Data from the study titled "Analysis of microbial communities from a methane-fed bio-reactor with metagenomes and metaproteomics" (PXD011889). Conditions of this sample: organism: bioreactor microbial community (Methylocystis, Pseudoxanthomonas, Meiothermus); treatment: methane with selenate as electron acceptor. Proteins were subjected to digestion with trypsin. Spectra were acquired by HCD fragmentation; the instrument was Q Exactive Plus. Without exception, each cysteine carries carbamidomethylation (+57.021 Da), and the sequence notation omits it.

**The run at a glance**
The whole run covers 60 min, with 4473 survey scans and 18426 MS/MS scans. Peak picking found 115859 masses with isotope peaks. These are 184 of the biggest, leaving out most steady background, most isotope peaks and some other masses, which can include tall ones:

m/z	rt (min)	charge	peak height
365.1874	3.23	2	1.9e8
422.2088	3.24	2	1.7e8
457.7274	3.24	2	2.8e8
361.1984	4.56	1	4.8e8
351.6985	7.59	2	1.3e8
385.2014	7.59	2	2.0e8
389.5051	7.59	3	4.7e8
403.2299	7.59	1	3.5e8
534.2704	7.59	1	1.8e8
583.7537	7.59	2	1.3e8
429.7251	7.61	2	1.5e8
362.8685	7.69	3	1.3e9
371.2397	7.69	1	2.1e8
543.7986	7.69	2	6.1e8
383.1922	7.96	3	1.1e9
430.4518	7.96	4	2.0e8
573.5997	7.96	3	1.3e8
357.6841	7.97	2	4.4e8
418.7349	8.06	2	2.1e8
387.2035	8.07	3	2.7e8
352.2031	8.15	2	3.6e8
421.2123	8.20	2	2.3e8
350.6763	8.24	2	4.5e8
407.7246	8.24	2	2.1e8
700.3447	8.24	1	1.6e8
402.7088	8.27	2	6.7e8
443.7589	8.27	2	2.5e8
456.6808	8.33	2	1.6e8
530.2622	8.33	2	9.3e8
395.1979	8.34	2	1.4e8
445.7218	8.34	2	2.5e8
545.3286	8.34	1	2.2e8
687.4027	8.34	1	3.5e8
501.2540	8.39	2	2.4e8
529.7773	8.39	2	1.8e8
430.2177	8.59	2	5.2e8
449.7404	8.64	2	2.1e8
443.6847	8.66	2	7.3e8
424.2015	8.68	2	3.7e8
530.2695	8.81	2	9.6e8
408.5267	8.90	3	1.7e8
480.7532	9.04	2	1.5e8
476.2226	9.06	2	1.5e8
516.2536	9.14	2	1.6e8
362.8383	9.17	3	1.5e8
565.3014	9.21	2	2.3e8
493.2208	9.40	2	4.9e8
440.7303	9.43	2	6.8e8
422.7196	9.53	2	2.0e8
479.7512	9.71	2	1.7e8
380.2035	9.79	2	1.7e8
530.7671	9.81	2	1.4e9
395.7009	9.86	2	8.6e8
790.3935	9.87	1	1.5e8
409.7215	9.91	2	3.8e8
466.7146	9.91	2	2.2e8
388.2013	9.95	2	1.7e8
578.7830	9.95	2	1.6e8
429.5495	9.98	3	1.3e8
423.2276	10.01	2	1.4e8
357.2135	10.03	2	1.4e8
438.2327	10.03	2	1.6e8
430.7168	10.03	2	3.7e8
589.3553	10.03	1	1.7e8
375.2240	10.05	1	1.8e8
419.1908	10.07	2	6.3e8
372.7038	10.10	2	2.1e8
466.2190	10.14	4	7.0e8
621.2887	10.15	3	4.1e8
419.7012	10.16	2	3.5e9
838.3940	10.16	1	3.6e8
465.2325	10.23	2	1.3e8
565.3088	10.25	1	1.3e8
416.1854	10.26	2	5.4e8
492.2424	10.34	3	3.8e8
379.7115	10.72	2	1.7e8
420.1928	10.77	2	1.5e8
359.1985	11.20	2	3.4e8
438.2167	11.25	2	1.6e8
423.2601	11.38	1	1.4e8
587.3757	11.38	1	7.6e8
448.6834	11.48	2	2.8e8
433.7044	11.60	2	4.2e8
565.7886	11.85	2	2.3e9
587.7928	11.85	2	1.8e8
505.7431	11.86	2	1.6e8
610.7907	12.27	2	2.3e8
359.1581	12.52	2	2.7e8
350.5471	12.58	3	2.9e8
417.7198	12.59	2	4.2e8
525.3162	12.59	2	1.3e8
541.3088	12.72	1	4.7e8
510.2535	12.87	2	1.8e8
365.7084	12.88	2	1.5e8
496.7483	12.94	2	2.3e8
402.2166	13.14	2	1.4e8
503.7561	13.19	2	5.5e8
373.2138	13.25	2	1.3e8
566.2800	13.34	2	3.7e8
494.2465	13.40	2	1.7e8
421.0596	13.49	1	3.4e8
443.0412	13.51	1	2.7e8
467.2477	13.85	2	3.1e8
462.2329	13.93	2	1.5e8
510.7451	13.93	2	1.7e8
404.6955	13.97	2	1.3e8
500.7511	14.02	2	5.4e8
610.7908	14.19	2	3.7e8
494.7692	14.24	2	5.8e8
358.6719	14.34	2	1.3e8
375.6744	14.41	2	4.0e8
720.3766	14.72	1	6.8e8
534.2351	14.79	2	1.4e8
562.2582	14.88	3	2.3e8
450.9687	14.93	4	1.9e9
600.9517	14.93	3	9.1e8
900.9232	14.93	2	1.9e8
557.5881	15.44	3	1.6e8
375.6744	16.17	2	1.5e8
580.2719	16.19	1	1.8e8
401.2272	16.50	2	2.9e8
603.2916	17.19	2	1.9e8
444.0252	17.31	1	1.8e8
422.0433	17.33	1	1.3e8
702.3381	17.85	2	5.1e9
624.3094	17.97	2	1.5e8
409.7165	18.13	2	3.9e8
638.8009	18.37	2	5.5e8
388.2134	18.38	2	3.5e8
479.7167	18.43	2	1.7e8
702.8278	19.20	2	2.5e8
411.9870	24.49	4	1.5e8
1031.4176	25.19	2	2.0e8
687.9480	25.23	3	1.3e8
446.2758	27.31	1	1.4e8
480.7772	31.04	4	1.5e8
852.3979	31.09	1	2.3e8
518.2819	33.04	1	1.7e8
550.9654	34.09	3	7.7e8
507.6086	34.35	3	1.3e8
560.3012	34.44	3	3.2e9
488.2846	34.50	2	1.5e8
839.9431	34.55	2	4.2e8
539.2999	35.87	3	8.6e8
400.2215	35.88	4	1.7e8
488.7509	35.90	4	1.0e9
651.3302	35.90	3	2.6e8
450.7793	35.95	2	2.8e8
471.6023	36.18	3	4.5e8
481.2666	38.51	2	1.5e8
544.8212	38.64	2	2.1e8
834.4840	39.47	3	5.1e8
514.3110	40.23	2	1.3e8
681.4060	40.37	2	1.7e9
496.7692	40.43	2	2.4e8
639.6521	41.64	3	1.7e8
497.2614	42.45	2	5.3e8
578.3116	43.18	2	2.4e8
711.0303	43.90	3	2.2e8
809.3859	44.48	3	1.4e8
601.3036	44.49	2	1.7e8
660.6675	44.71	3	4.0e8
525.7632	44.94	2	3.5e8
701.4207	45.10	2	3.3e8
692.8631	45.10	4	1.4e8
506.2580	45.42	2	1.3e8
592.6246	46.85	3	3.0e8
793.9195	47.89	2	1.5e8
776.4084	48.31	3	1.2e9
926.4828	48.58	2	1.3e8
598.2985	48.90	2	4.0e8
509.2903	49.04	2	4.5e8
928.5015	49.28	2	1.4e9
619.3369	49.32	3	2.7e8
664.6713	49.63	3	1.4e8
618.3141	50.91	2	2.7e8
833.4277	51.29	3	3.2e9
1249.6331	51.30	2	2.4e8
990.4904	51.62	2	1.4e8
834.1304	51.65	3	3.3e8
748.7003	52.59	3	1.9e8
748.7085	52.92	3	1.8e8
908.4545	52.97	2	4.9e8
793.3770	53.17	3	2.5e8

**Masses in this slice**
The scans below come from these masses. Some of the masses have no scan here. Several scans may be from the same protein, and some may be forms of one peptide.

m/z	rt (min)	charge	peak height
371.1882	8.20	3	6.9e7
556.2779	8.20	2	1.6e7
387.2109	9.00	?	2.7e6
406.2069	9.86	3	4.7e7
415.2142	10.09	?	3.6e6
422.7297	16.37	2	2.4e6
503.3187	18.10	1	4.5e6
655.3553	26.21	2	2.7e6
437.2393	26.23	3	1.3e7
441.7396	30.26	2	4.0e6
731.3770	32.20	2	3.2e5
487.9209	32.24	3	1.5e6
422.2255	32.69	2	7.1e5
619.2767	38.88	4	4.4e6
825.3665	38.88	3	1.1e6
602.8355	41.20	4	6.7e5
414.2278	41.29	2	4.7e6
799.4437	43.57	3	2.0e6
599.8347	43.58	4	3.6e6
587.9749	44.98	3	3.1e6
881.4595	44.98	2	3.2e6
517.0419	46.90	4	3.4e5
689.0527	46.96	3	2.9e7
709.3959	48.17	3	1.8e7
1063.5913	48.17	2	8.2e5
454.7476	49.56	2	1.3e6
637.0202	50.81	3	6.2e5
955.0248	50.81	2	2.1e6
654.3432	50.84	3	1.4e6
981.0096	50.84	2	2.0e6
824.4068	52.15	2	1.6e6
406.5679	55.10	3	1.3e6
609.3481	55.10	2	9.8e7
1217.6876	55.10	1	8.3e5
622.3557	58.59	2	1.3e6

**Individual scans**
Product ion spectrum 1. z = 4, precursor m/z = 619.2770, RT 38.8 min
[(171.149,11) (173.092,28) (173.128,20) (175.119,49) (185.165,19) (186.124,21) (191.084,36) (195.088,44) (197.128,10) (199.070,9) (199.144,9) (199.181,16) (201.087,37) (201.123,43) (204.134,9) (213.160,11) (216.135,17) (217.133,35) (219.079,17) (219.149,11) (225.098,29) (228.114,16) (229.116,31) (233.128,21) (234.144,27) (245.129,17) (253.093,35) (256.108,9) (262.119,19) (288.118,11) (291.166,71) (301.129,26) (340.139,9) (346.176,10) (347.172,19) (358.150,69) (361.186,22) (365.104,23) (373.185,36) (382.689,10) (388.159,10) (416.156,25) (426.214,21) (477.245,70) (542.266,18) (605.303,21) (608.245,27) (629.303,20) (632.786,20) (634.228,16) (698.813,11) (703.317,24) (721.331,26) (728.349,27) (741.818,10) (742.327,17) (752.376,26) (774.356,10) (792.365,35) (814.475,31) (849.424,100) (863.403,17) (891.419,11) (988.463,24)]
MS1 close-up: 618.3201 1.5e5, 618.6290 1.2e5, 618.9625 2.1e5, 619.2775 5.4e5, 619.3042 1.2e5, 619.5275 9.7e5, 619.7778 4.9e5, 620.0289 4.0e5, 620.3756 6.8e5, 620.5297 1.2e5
Plausible peptides:
1. YGHYSLAAESMYDHPFQWGSK | high, 99%
Protein: Cytochrome c oxidase, cbb3-type subunit II (fixO, A0A9W6LT53, Methylocystis echinoides)
Matched peaks:
y2 234.14
y3 291.17
y4 477.25
y5 605.30
y6 752.38
y7 849.42
y10++ 632.79
b3 358.15
b5 608.25
b6 721.33
b7 792.37
b8 863.40
y2-H2O 216.14
b3-H2O 340.14
b6-H2O 703.32
b7-H2O 774.36
internal AES 288.12
internal PFQ 373.19
internal HYS 388.16
internal YDH 416.16

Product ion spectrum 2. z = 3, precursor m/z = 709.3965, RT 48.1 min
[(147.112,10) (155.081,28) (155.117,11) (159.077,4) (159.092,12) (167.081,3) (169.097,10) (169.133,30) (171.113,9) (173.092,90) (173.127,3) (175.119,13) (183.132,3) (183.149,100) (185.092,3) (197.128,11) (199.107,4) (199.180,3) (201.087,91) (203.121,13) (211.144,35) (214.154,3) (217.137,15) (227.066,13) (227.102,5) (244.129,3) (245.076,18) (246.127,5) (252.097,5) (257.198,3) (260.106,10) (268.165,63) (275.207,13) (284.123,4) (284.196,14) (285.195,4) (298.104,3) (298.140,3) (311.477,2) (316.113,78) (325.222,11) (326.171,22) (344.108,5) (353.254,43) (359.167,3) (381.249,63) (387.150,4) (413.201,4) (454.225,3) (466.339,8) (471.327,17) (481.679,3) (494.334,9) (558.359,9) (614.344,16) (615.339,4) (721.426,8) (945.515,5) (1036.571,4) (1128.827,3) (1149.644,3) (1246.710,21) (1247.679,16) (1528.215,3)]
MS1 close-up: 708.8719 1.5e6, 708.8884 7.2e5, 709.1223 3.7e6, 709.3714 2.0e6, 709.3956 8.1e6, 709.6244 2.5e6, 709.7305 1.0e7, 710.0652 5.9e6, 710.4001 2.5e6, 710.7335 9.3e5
Plausible peptides:
1. AEDAPIGLIPIDSLYSPVKK | high, 99%
Protein: DNA-directed RNA polymerase subunit alpha (rpoA, A0ABX6EL25, Methylocystis rosea)
Matched peaks:
y1 147.11
y2 275.21
y4 471.33
y5 558.36
y6 721.43
y9 1036.57
y10 1149.64
y11 1246.71
b2 201.09
b3 316.11
b4 387.15
y2-H2O 257.20
y11-NH3++ 615.34
b3-H2O 298.10
a2 173.09
internal PIG 268.17
internal DAP 284.12
internal IGL 284.20
internal PVK 325.22
internal PID 326.17
internal PIGL 381.25
internal PIDS 413.20
internal PIGLI 494.33

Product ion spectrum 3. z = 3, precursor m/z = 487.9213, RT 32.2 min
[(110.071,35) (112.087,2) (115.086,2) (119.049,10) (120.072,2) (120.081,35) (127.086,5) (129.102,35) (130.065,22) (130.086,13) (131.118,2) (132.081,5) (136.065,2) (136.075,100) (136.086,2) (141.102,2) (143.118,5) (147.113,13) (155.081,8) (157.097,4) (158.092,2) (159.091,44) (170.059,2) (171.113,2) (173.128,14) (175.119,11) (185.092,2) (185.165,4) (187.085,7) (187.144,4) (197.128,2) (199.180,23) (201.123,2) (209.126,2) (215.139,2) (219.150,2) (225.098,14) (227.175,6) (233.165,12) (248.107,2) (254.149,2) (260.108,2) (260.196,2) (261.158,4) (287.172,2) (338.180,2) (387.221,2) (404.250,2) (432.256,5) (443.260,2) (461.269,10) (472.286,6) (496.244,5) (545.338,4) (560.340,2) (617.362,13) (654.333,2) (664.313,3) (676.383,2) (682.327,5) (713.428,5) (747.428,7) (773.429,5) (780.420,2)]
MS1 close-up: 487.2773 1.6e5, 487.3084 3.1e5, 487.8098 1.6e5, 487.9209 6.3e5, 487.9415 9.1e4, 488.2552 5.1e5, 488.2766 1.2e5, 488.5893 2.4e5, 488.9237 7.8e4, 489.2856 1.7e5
Plausible peptides:
1. HSITGWYGVGSGLK | high, 99%
Protein: Phosphoenolpyruvate carboxylase (ppc, A0A9W6LTG9, Methylocystis echinoides)
Matched peaks:
y1 147.11
y2 260.20
y4 404.25
y5 461.27
y6 560.34
y7 617.36
y8 780.42
b2 225.10
b3 338.18
b5 496.24
b6 682.33
y1-H2O 129.10
y1-NH3 130.09
y4-NH3 387.22
y5-H2O 443.26
y13-NH3++ 654.33
b6-H2O 664.31
internal GL-CO 143.12
internal GV 157.10
internal GL 171.11
internal SI-CO 173.13
internal IT-CO 187.14
internal IT-H2O 197.13
internal SI 201.12
internal IT 215.14
H immonium 110.07
Y immonium 136.08
W immonium 159.09

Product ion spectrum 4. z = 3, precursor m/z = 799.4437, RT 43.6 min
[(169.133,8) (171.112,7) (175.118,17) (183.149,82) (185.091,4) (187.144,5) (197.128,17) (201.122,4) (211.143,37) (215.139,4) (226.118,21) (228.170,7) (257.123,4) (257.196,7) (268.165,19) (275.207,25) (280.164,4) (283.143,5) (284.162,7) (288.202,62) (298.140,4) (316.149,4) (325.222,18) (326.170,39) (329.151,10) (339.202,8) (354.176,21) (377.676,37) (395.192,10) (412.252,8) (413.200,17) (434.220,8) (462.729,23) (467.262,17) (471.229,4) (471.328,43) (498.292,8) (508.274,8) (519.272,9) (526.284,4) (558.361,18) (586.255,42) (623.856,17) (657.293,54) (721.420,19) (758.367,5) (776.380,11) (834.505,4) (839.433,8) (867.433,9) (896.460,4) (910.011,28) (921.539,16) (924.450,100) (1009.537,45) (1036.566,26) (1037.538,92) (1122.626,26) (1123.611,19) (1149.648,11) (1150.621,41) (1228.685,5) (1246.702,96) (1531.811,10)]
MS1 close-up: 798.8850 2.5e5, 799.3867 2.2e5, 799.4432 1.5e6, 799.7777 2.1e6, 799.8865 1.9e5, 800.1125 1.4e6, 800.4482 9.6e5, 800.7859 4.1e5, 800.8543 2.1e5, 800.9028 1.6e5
Relative to scan 2, this peptide measures about 270.14 Da heavier. Shared peaks include that scan's y2, y4, y5, y6, y9, y10 and y11. Shifted by that mass: scan 2's b2 to 471.23 (b4 here), b3 to 586.26 (b5 here), b4 to 657.29 (b6 here).
Plausible peptides:
1. NRAEDAPIGLIPIDSLYSPVKK | high, 99%
Protein: DNA-directed RNA polymerase subunit alpha (rpoA, A0ABX6EL25, Methylocystis rosea)
Matched peaks:
y2 275.21
y4 471.33
y5 558.36
y6 721.42
y7 834.51
y8 921.54
y9 1036.57
y10 1149.65
y11 1246.70
y11++ 623.86
b4 471.23
b5 586.26
b6 657.29
b6++ 329.15
b7++ 377.68
b8 867.43
b8++ 434.22
b9 924.45
b9++ 462.73
b10 1037.54
b10++ 519.27
b11 1150.62
y2-H2O 257.20
y11-H2O 1228.69
a8 839.43
a9 896.46
a10 1009.54
a11 1122.63
internal PV-CO 169.13
internal IG 171.11
internal PI-CO 183.15
internal SP 185.09
internal PV 197.13
internal SL 201.12
internal PI 211.14
internal VK 228.17
internal PIG 268.17
internal SPV 284.16
internal IDS-H2O 298.14
internal IDS 316.15
internal PVK 325.22
internal PID 326.17
internal APIG 339.20
internal SPVK 412.25
internal PIDS 413.20
internal PIDSL 526.28

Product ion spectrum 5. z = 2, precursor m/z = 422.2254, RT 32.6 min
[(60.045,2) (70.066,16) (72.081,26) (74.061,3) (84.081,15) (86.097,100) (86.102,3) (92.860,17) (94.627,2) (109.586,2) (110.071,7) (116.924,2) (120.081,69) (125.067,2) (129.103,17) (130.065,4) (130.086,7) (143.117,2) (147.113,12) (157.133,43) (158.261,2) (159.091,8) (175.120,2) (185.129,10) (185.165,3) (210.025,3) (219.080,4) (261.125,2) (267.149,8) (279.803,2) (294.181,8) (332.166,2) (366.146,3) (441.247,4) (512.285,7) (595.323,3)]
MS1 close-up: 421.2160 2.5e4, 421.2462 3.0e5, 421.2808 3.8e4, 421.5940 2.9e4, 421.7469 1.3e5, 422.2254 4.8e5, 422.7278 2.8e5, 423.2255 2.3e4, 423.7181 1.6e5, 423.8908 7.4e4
Plausible peptides:
1. AIM(ox)AFFK | high, 98%
Protein: 3-methylmercaptopropionyl-CoA dehydrogenase (acd_2, A0A9W6LTH2, Methylocystis echinoides)
Matched peaks:
y1 147.11
y2 294.18
y3 441.25
y4 512.29
b2 185.13
b3 332.17
y1-H2O 129.10
y1-NH3 130.09
y5-CH4SO 595.32
a2 157.13
internal M(ox)A 219.08
internal IM(ox) 261.13
internal M(ox)AF 366.15
K-NH3 immonium 84.08
L/I immonium 86.10
F immonium 120.08

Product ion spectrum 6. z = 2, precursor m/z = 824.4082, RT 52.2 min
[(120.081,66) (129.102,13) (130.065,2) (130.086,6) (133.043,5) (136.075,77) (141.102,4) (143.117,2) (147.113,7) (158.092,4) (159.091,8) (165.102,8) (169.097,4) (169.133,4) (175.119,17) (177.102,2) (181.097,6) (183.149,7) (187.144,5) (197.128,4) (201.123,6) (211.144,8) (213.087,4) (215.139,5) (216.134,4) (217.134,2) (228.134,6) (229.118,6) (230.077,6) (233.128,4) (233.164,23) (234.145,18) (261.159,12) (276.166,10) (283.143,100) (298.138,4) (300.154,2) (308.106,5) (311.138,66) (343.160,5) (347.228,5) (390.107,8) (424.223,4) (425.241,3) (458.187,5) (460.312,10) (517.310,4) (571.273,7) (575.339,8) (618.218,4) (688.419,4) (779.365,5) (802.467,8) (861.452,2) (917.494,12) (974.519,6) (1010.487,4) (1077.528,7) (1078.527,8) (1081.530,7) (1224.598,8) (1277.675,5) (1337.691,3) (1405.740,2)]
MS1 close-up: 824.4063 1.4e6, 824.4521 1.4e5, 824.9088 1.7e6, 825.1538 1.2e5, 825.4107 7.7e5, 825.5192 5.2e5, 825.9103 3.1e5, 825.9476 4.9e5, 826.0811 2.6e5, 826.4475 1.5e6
Plausible peptides:
1. YFIFCN(deam)NIDLLSK | fairly high, 95%
Protein: Uncharacterized protein (LMG27198_09060, A0A9W6LR49, Methylocystis echinoides)
Matched peaks:
y1 147.11
y2 234.15
y3 347.23
y4 460.31
y5 575.34
y6 688.42
y7 802.47
y8 917.49
y9 1077.53
y10 1224.60
b2 311.14
b3 424.22
y1-H2O 129.10
y1-NH3 130.09
y2-H2O 216.13
a2 283.14
internal LS 201.12
internal NI 228.13
internal ID 229.12
internal N(deam)N 230.08
internal FI-CO 233.16
internal FI 261.16
internal FC 308.11
internal N(deam)NI 343.16
internal CN(deam)N 390.11
internal N(deam)NID 458.19
F immonium 120.08
C(cam) immonium 133.04
Y immonium 136.08
y9 M+1 1078.53

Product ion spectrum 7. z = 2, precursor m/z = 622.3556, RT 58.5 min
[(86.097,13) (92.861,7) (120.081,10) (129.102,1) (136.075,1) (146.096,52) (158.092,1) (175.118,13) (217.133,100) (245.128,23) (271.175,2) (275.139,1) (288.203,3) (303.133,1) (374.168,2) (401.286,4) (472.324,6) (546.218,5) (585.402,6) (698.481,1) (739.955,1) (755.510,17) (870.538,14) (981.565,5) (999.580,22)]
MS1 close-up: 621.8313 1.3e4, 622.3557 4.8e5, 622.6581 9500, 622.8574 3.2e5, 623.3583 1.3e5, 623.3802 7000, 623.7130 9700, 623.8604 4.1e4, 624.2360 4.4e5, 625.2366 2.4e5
Plausible peptides:
1. (+26)-AFEDGLLALLR | medium, 80%
2. none of these | very low, 20%
Protein: ATP synthase subunit alpha (atpA, A0A9W6GX68, Methylocystis echinoides), if the peptide is right
Matched peaks:
y1 175.12
y2 288.20
y3 401.29
y4 472.32
y5 585.40
y7 755.51
y8 870.54
y9 999.58
b2 245.13
b3 374.17
b5 546.22
y1-NH3 158.09
y2-NH3 271.18
y9-H2O 981.57
a2 217.13
L/I immonium 86.10
F immonium 120.08

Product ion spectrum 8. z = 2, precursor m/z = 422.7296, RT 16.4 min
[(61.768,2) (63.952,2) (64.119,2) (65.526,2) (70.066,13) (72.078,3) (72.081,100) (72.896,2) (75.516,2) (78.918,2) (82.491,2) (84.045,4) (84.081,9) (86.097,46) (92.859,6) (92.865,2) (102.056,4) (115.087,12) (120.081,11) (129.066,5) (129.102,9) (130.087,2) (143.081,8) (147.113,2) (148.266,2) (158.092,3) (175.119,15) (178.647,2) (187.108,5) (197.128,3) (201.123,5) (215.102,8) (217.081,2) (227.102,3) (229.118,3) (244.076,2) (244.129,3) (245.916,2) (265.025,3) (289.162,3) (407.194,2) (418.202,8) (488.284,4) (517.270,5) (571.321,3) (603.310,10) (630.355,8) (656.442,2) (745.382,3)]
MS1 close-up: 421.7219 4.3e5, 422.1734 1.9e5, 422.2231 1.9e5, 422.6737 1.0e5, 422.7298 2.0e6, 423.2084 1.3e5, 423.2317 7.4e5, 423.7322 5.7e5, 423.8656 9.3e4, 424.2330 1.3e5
Plausible peptides:
1. VDLVENR | high, 99%
Protein: Argininosuccinate synthase (argG, D3PNQ2, Meiothermus ruber)
Matched peaks:
y1 175.12
y2 289.16
y3 418.20
y4 517.27
y5 630.36
y6 745.38
b2 215.10
y1-NH3 158.09
a2 187.11
internal DL-CO 201.12
internal DL 229.12
V immonium 72.08
E-H2O immonium 84.05
L/I immonium 86.10
E immonium 102.06

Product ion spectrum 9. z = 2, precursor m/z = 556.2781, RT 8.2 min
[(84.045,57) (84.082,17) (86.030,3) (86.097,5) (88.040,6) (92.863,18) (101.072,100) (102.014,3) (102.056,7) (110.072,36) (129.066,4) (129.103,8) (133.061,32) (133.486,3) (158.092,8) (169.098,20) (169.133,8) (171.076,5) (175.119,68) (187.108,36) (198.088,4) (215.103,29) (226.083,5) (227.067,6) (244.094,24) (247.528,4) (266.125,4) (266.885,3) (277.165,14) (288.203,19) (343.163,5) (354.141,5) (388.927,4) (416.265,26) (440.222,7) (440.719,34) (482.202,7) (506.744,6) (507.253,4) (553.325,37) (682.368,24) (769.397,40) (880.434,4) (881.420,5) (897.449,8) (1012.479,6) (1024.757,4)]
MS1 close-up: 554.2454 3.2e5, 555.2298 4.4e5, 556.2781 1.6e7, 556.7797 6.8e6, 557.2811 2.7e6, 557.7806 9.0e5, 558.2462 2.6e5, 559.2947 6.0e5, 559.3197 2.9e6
Plausible peptides:
1. VDQSEHQIR | high, 99%
Protein: DUF1476 domain-containing protein (LMG27198_33280, A0A9W6GWQ6, Methylocystis echinoides)
Matched peaks:
y1 175.12
y2 288.20
y3 416.27
y4 553.33
y4++ 277.17
y5 682.37
y6 769.40
y7 897.45
y8 1012.48
y8++ 506.74
b2 215.10
b3 343.16
y1-NH3 158.09
y7-NH3 880.43
y7-H2O++ 440.22
y7-NH3++ 440.72
a2 187.11
internal DQ 244.09
internal HQ 266.13
internal SEH 354.14
internal QSEH 482.20
E-H2O immonium 84.05
L/I immonium 86.10
D immonium 88.04
Q immonium 101.07
E immonium 102.06
H immonium 110.07

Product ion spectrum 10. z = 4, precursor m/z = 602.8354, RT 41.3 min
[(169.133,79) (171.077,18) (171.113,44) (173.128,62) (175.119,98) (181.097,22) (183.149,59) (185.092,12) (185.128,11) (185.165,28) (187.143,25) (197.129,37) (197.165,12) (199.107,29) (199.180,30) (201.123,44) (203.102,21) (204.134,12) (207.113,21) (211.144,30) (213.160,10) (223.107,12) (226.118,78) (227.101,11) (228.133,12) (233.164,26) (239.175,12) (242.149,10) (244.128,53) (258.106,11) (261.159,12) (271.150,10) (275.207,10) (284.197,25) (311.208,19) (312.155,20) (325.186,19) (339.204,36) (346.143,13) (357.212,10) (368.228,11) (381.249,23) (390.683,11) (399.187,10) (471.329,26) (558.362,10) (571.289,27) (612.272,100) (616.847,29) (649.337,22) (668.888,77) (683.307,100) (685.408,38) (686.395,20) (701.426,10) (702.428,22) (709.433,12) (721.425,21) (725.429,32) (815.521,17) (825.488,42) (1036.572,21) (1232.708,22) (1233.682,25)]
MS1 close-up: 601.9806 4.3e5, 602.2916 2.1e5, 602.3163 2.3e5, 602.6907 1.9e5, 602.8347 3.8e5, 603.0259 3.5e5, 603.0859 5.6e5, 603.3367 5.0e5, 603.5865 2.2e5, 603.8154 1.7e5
Plausible peptides:
1. (+26)-NRAEDAPIGLIPVDSLYSPVKK | very low, 35%
2. none of these | medium, 65%
Protein: a variant or close relative of DNA-directed RNA polymerase subunit alpha (rpoA, A0ABX6EL25, Methylocystis rosea), if the peptide is right
Matched peaks:
y2 275.21
y4 471.33
y5 558.36
y6 721.43
y9 1036.57
y11 1232.71
y11++ 616.85
b5 612.27
b6 683.31
b7++ 390.68

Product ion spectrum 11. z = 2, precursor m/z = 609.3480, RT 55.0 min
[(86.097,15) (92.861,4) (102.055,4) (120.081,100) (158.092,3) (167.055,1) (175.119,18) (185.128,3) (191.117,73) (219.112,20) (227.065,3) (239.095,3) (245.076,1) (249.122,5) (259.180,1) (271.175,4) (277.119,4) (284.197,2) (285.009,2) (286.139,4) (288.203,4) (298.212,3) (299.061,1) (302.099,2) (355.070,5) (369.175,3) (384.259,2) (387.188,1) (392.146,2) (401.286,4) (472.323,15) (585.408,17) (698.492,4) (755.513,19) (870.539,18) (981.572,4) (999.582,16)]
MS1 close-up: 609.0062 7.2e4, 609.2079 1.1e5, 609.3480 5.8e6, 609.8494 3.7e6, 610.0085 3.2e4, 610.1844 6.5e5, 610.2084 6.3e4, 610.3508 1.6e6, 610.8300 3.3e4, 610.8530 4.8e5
Plausible peptides:
1. AFEDGLLALLR | high, 99%
Protein: ATP synthase subunit alpha (atpA, A0A9W6GX68, Methylocystis echinoides)
Matched peaks:
y1 175.12
y2 288.20
y3 401.29
y4 472.32
y5 585.41
y6 698.49
y7 755.51
y8 870.54
y9 999.58
b2 219.11
y1-NH3 158.09
y2-NH3 271.18
y3-NH3 384.26
y9-H2O 981.57
a2 191.12
internal LA 185.13
internal ED-H2O 227.07
internal ED 245.08
internal FE-CO 249.12
internal FE 277.12
internal GLL 284.20
internal DGL 286.14
internal LLA 298.21
internal EDG 302.10
internal FED 392.15
L/I immonium 86.10
E immonium 102.06
F immonium 120.08

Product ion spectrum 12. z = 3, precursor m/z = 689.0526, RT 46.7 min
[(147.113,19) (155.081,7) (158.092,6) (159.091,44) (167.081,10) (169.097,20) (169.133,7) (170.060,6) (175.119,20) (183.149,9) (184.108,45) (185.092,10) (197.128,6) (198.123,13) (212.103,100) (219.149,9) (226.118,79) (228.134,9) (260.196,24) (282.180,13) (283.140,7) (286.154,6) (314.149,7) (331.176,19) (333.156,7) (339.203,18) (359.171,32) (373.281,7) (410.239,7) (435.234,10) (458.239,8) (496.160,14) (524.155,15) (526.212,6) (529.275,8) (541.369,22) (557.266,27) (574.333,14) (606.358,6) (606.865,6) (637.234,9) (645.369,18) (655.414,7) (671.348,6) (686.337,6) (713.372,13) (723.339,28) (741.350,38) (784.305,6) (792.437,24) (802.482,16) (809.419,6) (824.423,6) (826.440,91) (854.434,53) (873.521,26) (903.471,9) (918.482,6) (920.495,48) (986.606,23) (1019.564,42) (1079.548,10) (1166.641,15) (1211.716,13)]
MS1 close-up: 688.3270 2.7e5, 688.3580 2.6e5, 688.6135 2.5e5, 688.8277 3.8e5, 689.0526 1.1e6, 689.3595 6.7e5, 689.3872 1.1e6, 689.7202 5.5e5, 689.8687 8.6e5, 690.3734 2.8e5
Plausible peptides:
1. REEAAPSIPQLAFNPALLK | high, 99%
Protein: DNA-directed RNA polymerase subunit alpha (rpoA, A0ABX6EL25, Methylocystis rosea)
Matched peaks:
y1 147.11
y2 260.20
y3 373.28
y5 541.37
y6 655.41
y7 802.48
y8 873.52
y9 986.61
y11 1211.72
y11++ 606.36
b2 286.15
b5 557.27
b7 741.35
b8 854.43
b10 1079.55
b17++ 903.47
b7-H2O 723.34
a5 529.28
a8 826.44
internal PAL 282.18
internal NPA 283.14
internal AFN 333.16
internal IPQ 339.20
internal FNP 359.17
internal PQLA 410.24
internal PQLAFN 671.35
y11++ M+1 606.87

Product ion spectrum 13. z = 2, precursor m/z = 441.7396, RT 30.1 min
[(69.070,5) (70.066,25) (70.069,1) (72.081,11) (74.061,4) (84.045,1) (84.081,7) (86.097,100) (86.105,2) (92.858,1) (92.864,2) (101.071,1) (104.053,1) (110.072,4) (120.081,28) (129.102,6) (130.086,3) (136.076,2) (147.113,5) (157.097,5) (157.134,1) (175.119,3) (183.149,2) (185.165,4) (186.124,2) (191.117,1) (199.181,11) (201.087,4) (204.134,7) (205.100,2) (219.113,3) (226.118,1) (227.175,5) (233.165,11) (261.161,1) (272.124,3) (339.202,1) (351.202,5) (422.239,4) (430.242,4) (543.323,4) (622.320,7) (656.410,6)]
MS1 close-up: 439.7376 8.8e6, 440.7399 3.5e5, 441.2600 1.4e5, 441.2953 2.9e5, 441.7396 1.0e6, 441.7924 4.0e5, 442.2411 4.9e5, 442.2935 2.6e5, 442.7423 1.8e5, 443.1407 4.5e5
Plausible peptides:
1. IFAEAFGK | medium, 80%
2. none of these | very low, 20%
Protein: Protein HflC (LMG27198_26030, A0A9W6GV47, Methylocystis echinoides), if the peptide is right
Matched peaks:
y1 147.11
y2 204.13
y3 351.20
y4 422.24
y6 622.32
b2 261.16
y1-H2O 129.10
y1-NH3 130.09
y2-H2O 186.12
a2 233.17
internal FA-CO 191.12
internal AE 201.09
internal FA 219.11
internal AEA 272.12
E-H2O immonium 84.05
K-NH3 immonium 84.08
L/I immonium 86.10
F immonium 120.08

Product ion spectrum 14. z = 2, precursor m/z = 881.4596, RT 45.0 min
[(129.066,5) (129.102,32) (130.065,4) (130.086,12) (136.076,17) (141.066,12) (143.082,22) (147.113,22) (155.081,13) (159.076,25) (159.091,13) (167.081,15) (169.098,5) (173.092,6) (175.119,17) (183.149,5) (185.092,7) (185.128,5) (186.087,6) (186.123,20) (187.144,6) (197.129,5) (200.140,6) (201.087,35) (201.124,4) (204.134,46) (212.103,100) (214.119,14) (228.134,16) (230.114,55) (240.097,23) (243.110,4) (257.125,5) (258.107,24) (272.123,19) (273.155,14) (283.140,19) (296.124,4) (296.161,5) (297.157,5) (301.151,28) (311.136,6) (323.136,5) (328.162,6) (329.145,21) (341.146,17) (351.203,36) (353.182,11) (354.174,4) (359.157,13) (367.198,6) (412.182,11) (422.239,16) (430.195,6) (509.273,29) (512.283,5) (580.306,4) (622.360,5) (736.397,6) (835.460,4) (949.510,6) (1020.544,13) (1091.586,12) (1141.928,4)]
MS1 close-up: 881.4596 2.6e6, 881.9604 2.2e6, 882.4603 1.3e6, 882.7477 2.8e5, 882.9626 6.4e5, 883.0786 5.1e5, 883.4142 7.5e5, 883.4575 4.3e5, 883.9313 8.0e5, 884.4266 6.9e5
Plausible peptides:
1. ASAAEQLAANVNLSAFGK | high, 99%
Protein: Protein translocase subunit SecY (prlA, A0A9W6GWT5, Methylocystis echinoides)
Matched peaks:
y1 147.11
y2 204.13
y3 351.20
y4 422.24
y5 509.27
y6 622.36
y7 736.40
y8 835.46
y9 949.51
y10 1020.54
y11 1091.59
b2 159.08
b3 230.11
b4 301.15
b5 430.20
y1-H2O 129.10
y1-NH3 130.09
y2-H2O 186.12
b2-H2O 141.07
b3-H2O 212.10
b4-H2O 283.14
b5-H2O 412.18
a4 273.16
internal AA 143.08
internal AE-CO 173.09
internal LA 185.13
internal AN 186.09
internal NL-CO 200.14
internal AE 201.09
internal LS 201.12
internal NV 214.12
internal NL 228.13
internal EQ-H2O 240.10
internal AAN 257.13
internal EQ 258.11
internal AAE 272.12
internal AEQ-H2O 311.14
internal NVN 328.16
internal AEQ 329.15
internal SAAE 359.16

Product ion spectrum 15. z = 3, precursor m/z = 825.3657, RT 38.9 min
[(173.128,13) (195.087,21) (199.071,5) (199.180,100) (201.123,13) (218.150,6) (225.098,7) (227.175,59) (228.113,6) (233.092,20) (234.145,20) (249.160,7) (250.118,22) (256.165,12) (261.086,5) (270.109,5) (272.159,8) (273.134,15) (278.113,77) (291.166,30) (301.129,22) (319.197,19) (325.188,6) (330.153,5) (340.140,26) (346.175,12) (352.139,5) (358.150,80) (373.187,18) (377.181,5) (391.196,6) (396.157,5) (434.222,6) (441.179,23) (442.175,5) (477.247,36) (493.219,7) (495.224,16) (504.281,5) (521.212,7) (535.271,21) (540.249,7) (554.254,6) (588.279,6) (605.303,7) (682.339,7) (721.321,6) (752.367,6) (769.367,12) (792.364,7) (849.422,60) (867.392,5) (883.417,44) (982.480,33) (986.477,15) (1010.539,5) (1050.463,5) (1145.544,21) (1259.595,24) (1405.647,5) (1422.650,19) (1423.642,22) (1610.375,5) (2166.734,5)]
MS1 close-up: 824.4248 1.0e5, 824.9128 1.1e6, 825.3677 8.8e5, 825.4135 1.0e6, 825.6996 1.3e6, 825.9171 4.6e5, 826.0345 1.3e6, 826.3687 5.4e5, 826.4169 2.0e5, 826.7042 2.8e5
The same neutral mass as scan 1, at another charge and at about the same time. Recurring here: that scan's b6, b7, y2, y3, y4, y5, y6 and y7.
Plausible peptides:
1. YGHYSLAAESMYDHPFQWGSK | high, 99%
Protein: Cytochrome c oxidase, cbb3-type subunit II (fixO, A0A9W6LT53, Methylocystis echinoides)
Matched peaks:
y2 234.15
y3 291.17
y4 477.25
y5 605.30
y6 752.37
y7 849.42
y8 986.48
b3 358.15
b4 521.21
b6 721.32
b7 792.36
b10++ 540.25
y5-NH3 588.28
y18-NH3++ 1050.46
b3-H2O 340.14
a3 330.15
a4 493.22
internal LAA 256.17
internal SLA 272.16
internal PFQ 373.19

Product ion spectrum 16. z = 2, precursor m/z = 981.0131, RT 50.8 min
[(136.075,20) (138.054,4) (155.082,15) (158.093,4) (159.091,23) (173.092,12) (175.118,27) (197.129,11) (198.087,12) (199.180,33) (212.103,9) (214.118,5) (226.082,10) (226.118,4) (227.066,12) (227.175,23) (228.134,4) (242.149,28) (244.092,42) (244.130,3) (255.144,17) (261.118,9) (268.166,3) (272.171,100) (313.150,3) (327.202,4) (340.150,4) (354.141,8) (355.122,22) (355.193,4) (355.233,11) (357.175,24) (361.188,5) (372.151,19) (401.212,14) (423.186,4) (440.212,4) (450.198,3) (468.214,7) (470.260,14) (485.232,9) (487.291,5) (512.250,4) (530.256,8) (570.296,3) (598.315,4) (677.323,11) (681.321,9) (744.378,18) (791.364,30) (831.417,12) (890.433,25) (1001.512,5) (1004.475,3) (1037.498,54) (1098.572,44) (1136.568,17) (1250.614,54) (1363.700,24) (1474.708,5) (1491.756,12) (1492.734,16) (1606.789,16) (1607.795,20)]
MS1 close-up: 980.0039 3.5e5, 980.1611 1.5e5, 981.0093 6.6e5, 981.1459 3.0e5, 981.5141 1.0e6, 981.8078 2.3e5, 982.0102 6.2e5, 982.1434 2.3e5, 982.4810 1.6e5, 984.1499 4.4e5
Plausible peptides:
1. ILQDQLNVFVNFEEPR | high, 99%
Protein: DNA-directed RNA polymerase subunit alpha (rpoA, A0ABX6EL25, Methylocystis rosea)
Matched peaks:
y1 175.12
y2 272.17
y3 401.21
y4 530.26
y5 677.32
y6 791.36
y7 890.43
y8 1037.50
y9 1136.57
y10 1250.61
y11 1363.70
y12 1491.76
y13 1606.79
b2 227.18
b3 355.23
b4 470.26
b5 598.32
y1-NH3 158.09
y2-NH3 255.14
a2 199.18
internal NV 214.12
internal LN 228.13
internal LQ 242.15
internal QD 244.09
internal LNV 327.20
internal LQD 357.18
internal NVF 361.19
internal QDQ 372.15
internal LQDQ 485.23
y13 M+1 1607.80

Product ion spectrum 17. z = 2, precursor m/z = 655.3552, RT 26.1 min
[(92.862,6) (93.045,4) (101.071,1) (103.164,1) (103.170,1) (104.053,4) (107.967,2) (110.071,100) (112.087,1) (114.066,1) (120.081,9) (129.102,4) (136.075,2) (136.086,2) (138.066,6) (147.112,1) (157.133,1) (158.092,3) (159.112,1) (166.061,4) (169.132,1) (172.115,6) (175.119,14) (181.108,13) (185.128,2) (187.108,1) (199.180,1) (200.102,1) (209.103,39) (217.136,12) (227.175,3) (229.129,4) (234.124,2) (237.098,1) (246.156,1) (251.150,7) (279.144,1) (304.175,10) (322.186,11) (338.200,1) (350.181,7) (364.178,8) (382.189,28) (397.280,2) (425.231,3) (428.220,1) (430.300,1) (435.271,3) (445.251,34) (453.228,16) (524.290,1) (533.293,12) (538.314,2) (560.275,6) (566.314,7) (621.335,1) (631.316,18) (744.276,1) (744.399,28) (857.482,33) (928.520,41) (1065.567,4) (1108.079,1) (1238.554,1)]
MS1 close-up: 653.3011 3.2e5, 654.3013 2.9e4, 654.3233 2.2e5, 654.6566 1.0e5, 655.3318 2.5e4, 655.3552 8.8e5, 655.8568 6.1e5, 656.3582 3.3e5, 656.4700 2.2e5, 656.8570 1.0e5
Plausible peptides:
1. MLHALIADAQAR | high, 99%
Protein: Uncharacterized protein (LMG27198_26990, A0A9W6GVC9, Methylocystis echinoides)
Matched peaks:
y1 175.12
y2 246.16
y4 445.25
y5 560.28
y6 631.32
y7 744.40
y8 857.48
y9 928.52
y10++ 533.29
b3 382.19
b4 453.23
b5 566.31
y1-NH3 158.09
y2-NH3 229.13
y4-NH3 428.22
y10-H2O++ 524.29
b3-H2O 364.18
a2 217.14
a4 425.23
a5 538.31
internal AL-CO 157.13
internal HA-CO 181.11
internal AL 185.13
internal LI-CO 199.18
internal AQ 200.10
internal HA 209.10
internal LI 227.18
internal LH 251.15
internal LHA 322.19
internal LHAL 435.27
Q immonium 101.07
M immonium 104.05
H immonium 110.07
R-NH3 immonium 112.09

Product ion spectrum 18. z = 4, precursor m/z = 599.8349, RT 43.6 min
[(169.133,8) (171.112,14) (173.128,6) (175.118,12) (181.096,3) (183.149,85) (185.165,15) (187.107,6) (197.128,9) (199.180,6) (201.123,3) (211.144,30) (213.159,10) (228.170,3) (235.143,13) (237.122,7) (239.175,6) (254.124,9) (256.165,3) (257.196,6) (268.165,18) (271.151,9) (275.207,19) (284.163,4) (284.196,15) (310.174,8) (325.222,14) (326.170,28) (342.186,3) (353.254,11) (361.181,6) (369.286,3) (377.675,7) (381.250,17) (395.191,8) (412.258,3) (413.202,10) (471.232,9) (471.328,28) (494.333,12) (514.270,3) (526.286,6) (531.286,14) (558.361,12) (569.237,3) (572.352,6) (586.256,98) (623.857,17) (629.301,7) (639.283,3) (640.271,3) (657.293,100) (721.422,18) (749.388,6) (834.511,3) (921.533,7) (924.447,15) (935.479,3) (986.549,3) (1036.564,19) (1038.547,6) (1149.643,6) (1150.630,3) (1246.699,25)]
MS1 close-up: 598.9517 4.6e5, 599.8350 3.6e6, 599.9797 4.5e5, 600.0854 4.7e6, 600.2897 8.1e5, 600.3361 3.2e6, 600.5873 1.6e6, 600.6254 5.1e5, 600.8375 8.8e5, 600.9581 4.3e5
The same neutral mass as scan 4, at another charge and at about the same time. Recurring here: that scan's y5, y6, y7, y8, y9, y10, y11 and y11++.
Plausible peptides:
1. NRAEDAPIGLIPIDSLYSPVKK | high, 99%
Protein: DNA-directed RNA polymerase subunit alpha (rpoA, A0ABX6EL25, Methylocystis rosea)
Matched peaks:
y2 275.21
y4 471.33
y5 558.36
y6 721.42
y7 834.51
y8 921.53
y9 1036.56
y10 1149.64
y11 1246.70
y11++ 623.86
b2 271.15
b3 342.19
b4 471.23
b5 586.26
b6 657.29
b7++ 377.68
b9 924.45
b11 1150.63
y2-H2O 257.20
b2-NH3 254.12
b5-NH3 569.24
b6-H2O 639.28
b6-NH3 640.27
a6 629.30
internal PV-CO 169.13
internal IG 171.11
internal SL-CO 173.13
internal PI-CO 183.15
internal PV 197.13
internal SL 201.12
internal PI 211.14
internal VK 228.17
internal PIG 268.17
internal IGL 284.20
internal PVK 325.22
internal PID 326.17
internal PIGL 381.25
internal PIDS 413.20
internal PIGLI 494.33
internal PIDSL 526.29

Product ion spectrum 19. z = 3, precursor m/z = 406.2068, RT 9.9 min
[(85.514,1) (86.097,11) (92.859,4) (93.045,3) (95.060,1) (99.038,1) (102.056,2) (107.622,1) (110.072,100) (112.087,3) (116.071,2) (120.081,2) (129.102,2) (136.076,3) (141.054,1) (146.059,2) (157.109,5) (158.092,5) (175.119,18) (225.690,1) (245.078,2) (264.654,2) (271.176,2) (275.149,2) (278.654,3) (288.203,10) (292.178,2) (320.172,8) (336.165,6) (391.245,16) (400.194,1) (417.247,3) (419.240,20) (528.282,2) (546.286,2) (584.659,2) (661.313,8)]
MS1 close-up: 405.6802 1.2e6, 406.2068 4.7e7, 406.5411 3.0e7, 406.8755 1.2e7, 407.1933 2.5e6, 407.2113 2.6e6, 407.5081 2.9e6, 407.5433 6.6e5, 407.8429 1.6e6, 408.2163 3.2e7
Plausible peptides:
1. RYVHDEELR | high, 99%
Protein: DUF1476 domain-containing protein (LMG27198_33280, A0A9W6GWQ6, Methylocystis echinoides)
Matched peaks:
y1 175.12
y2 288.20
y3 417.25
y4 546.29
y5 661.31
b2 320.17
b3 419.24
b4++ 278.65
b5++ 336.17
y1-H2O 157.11
y1-NH3 158.09
y2-NH3 271.18
y4-H2O 528.28
a2 292.18
a3 391.25
internal DE 245.08
L/I immonium 86.10
E immonium 102.06
H immonium 110.07
R-NH3 immonium 112.09
Y immonium 136.08

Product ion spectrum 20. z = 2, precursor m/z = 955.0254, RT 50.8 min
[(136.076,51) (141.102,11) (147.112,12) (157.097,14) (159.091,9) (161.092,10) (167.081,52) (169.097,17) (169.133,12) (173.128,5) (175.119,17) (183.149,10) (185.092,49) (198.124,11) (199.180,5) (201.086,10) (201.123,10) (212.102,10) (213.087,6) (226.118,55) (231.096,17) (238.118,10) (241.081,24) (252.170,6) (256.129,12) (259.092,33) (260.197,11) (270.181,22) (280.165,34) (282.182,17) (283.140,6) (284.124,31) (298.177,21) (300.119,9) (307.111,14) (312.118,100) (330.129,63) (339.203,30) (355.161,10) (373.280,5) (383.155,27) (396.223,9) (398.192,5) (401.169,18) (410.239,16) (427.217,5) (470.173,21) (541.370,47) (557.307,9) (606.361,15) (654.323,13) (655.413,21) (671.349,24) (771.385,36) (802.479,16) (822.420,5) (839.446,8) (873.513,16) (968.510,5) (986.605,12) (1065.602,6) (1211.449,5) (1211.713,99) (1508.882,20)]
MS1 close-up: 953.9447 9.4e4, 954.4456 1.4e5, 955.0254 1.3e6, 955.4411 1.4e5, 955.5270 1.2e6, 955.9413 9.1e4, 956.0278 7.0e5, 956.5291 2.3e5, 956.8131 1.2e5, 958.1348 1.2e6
Against scan 12, this peptide measures about 156.10 Da lighter. Recurring here: that scan's y3, y5, y6, y7, y8, y9, y11 and y11++. Shifted by that mass: scan 12's b5 to 401.17 (b4 here).
Plausible peptides:
1. EEAAPSIPQLAFNPALLK | high, 99%
Protein: DNA-directed RNA polymerase subunit alpha (rpoA, A0ABX6EL25, Methylocystis rosea)
Matched peaks:
y1 147.11
y2 260.20
y3 373.28
y5 541.37
y6 655.41
y7 802.48
y8 873.51
y9 986.61
y11 1211.71
y11++ 606.36
y14 1508.88
b2 259.09
b3 330.13
b4 401.17
b2-H2O 241.08
b3-H2O 312.12
b4-H2O 383.16
a2 231.10
internal AP-CO 141.10
internal PS-CO 157.10
internal PS-H2O 167.08
internal AP 169.10
internal SI-CO 173.13
internal PS 185.09
internal PQ-CO 198.12
internal EA 201.09
internal SI 201.12
internal NP 212.10
internal PQ 226.12
internal APS-H2O 238.12
internal APS 256.13
internal PSI-H2O 280.17
internal PAL 282.18
internal NPA 283.14
internal PSI 298.18
internal IPQ 339.20
internal NPAL 396.22
internal PQLA 410.24
internal PQLAF 557.31
internal PQLAFN 671.35

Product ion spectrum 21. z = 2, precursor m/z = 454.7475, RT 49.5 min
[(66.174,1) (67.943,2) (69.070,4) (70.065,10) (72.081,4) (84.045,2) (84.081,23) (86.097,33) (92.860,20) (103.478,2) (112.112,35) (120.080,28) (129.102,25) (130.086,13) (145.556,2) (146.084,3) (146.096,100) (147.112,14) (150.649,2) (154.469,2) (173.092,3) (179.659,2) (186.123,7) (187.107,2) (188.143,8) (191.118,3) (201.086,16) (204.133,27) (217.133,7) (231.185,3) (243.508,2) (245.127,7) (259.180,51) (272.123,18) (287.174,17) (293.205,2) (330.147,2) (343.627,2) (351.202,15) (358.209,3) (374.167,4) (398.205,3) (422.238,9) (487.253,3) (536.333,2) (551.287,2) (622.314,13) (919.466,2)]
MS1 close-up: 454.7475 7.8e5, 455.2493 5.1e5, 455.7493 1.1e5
Plausible peptides:
1. (+26)-IFAEAFGK | fairly high, 85%
2. none of these | very low, 15%
Protein: Protein HflC (LMG27198_26030, A0A9W6GV47, Methylocystis echinoides)
Matched peaks:
y1 147.11
y2 204.13
y3 351.20
y4 422.24
y6 622.31
b2 287.17
b3 358.21
b4 487.25
y1-H2O 129.10
y1-NH3 130.09
y2-H2O 186.12
y2-NH3 187.11
a1 112.11
a2 259.18
internal AE-CO 173.09
internal AE 201.09
internal AEA 272.12
E-H2O immonium 84.05
K-NH3 immonium 84.08
L/I immonium 86.10
F immonium 120.08

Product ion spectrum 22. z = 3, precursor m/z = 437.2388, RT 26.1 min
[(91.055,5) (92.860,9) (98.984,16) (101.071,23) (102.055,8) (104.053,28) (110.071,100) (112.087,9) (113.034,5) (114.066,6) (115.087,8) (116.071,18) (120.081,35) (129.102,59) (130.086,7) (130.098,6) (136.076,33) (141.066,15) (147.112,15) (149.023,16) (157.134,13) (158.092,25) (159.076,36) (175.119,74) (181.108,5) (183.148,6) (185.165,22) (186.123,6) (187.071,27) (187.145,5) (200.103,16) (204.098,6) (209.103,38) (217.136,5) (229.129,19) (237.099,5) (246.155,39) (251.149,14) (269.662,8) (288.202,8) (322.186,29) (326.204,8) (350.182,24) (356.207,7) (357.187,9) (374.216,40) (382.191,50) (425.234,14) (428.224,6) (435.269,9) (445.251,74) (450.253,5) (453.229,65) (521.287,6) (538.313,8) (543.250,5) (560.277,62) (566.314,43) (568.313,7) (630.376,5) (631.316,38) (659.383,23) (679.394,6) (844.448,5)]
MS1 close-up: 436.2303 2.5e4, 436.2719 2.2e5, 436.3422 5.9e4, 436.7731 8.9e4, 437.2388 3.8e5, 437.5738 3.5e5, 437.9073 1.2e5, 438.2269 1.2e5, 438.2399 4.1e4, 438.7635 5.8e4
The same neutral mass as scan 17, in a different charge state and at about the same time. Recurring here: that scan's b3, b4, b5, y1, y2, y4, y5 and y6.
Plausible peptides:
1. MLHALIADAQAR | high, 99%
Protein: Uncharacterized protein (LMG27198_26990, A0A9W6GVC9, Methylocystis echinoides)
Matched peaks:
y1 175.12
y2 246.16
y3 374.22
y4 445.25
y5 560.28
y6 631.32
b3 382.19
b4 453.23
b5 566.31
b6 679.39
y1-NH3 158.09
y2-NH3 229.13
y3-H2O 356.21
y3-NH3 357.19
y4-NH3 428.22
y5-NH3 543.25
a2 217.14
a4 425.23
a5 538.31
internal AD-CO 159.08
internal HA-CO 181.11
internal AD 187.07
internal AQ 200.10
internal HA 209.10
internal LH 251.15
internal LHA 322.19
internal LHAL 435.27
Q immonium 101.07
M immonium 104.05
H immonium 110.07
R-NH3 immonium 112.09

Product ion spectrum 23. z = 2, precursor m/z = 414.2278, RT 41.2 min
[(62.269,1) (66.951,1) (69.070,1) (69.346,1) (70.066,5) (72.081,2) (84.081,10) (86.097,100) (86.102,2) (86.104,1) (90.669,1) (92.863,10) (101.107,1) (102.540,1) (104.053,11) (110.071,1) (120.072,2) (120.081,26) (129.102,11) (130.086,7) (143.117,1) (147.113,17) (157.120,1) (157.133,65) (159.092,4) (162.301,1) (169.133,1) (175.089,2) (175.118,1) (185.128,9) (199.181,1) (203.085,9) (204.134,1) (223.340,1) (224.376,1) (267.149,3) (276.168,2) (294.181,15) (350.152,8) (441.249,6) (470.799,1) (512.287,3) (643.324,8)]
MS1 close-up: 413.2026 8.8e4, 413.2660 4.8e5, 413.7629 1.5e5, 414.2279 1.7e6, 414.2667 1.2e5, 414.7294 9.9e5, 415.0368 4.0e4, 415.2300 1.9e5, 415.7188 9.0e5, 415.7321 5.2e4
Relative to scan 5, the neutral mass is about 16.00 Da lighter. Recurring here: that scan's b2, y1, y2, y3 and y4.
Plausible peptides:
1. AIMAFFK | high, 98%
Protein: 3-methylmercaptopropionyl-CoA dehydrogenase (acd_2, A0A9W6LTH2, Methylocystis echinoides)
Matched peaks:
y1 147.11
y2 294.18
y3 441.25
y4 512.29
y5 643.32
b2 185.13
y1-H2O 129.10
y1-NH3 130.09
y2-H2O 276.17
a2 157.13
internal MA-CO 175.09
internal MA 203.09
internal MAF 350.15
K-NH3 immonium 84.08
L/I immonium 86.10
K immonium 101.11
M immonium 104.05
F immonium 120.08

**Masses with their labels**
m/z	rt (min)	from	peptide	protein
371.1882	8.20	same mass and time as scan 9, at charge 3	VDQSEHQIR	DUF1476 domain-containing protein (A0A9W6GWQ6)
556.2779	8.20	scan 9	VDQSEHQIR	DUF1476 domain-containing protein (A0A9W6GWQ6)
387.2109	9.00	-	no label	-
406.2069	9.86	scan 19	RYVHDEELR	DUF1476 domain-containing protein (A0A9W6GWQ6)
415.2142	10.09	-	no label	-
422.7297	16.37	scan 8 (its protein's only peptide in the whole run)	VDLVENR	argG (rests on one peptide)
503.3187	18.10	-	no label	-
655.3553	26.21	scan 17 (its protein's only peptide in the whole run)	MLHALIADAQAR	Uncharacterized protein (A0A9W6GVC9) (rests on one peptide)
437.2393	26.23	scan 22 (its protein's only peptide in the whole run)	MLHALIADAQAR	Uncharacterized protein (A0A9W6GVC9) (rests on one peptide)
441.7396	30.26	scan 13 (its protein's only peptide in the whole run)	IFAEAFGK (uncertain)	Protein HflC (A0A9W6GV47), if the peptide is right (rests on one peptide)
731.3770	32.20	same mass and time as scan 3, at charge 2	HSITGWYGVGSGLK	ppc
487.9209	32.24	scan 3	HSITGWYGVGSGLK	ppc
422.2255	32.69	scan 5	AIM(ox)AFFK	3-methylmercaptopropionyl-CoA dehydrogenase (A0A9W6LTH2)
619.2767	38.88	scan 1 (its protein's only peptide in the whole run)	YGHYSLAAESMYDHPFQWGSK	fixO (rests on one peptide)
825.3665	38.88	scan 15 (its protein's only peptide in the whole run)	YGHYSLAAESMYDHPFQWGSK	fixO (rests on one peptide)
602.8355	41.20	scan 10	(+26)-NRAEDAPIGLIPVDSLYSPVKK (only a guess)	a variant or close relative of rpoA, if the peptide is right
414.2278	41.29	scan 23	AIMAFFK	3-methylmercaptopropionyl-CoA dehydrogenase (A0A9W6LTH2)
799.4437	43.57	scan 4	NRAEDAPIGLIPIDSLYSPVKK	rpoA
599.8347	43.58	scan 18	NRAEDAPIGLIPIDSLYSPVKK	rpoA
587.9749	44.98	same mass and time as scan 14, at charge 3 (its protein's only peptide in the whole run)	ASAAEQLAANVNLSAFGK	prlA (rests on one peptide)
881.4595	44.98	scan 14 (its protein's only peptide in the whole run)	ASAAEQLAANVNLSAFGK	prlA (rests on one peptide)
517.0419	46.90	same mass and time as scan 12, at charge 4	REEAAPSIPQLAFNPALLK	rpoA
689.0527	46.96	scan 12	REEAAPSIPQLAFNPALLK	rpoA
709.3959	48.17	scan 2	AEDAPIGLIPIDSLYSPVKK	rpoA
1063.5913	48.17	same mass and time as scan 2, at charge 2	AEDAPIGLIPIDSLYSPVKK	rpoA
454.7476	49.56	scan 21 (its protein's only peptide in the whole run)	(+26)-IFAEAFGK	Protein HflC (A0A9W6GV47) (rests on one peptide)
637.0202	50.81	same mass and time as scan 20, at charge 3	EEAAPSIPQLAFNPALLK	rpoA
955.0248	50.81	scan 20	EEAAPSIPQLAFNPALLK	rpoA
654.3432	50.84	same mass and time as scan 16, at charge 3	ILQDQLNVFVNFEEPR	rpoA
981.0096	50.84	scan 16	ILQDQLNVFVNFEEPR	rpoA
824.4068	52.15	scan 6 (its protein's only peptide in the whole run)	YFIFCN(deam)NIDLLSK	Uncharacterized protein (A0A9W6LR49) (rests on one peptide)
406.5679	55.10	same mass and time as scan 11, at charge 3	AFEDGLLALLR	atpA
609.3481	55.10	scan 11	AFEDGLLALLR	atpA
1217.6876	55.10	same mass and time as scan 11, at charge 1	AFEDGLLALLR	atpA
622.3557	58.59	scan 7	(+26)-AFEDGLLALLR (uncertain)	atpA, if the peptide is right

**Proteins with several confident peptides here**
- Scans 2, 4, 12, 16, 18 and 20: 5 peptides of DNA-directed RNA polymerase subunit alpha (rpoA, A0ABX6EL25, Methylocystis rosea). These scans cover residues 161-182 and 223-257 of its 339 residues. Scan 10 may belong here too.
- Scans 9 and 19: 2 peptides of DUF1476 domain-containing protein (LMG27198_33280, A0A9W6GWQ6, Methylocystis echinoides). These scans cover residues 41-49 and 108-116 of its 134 residues.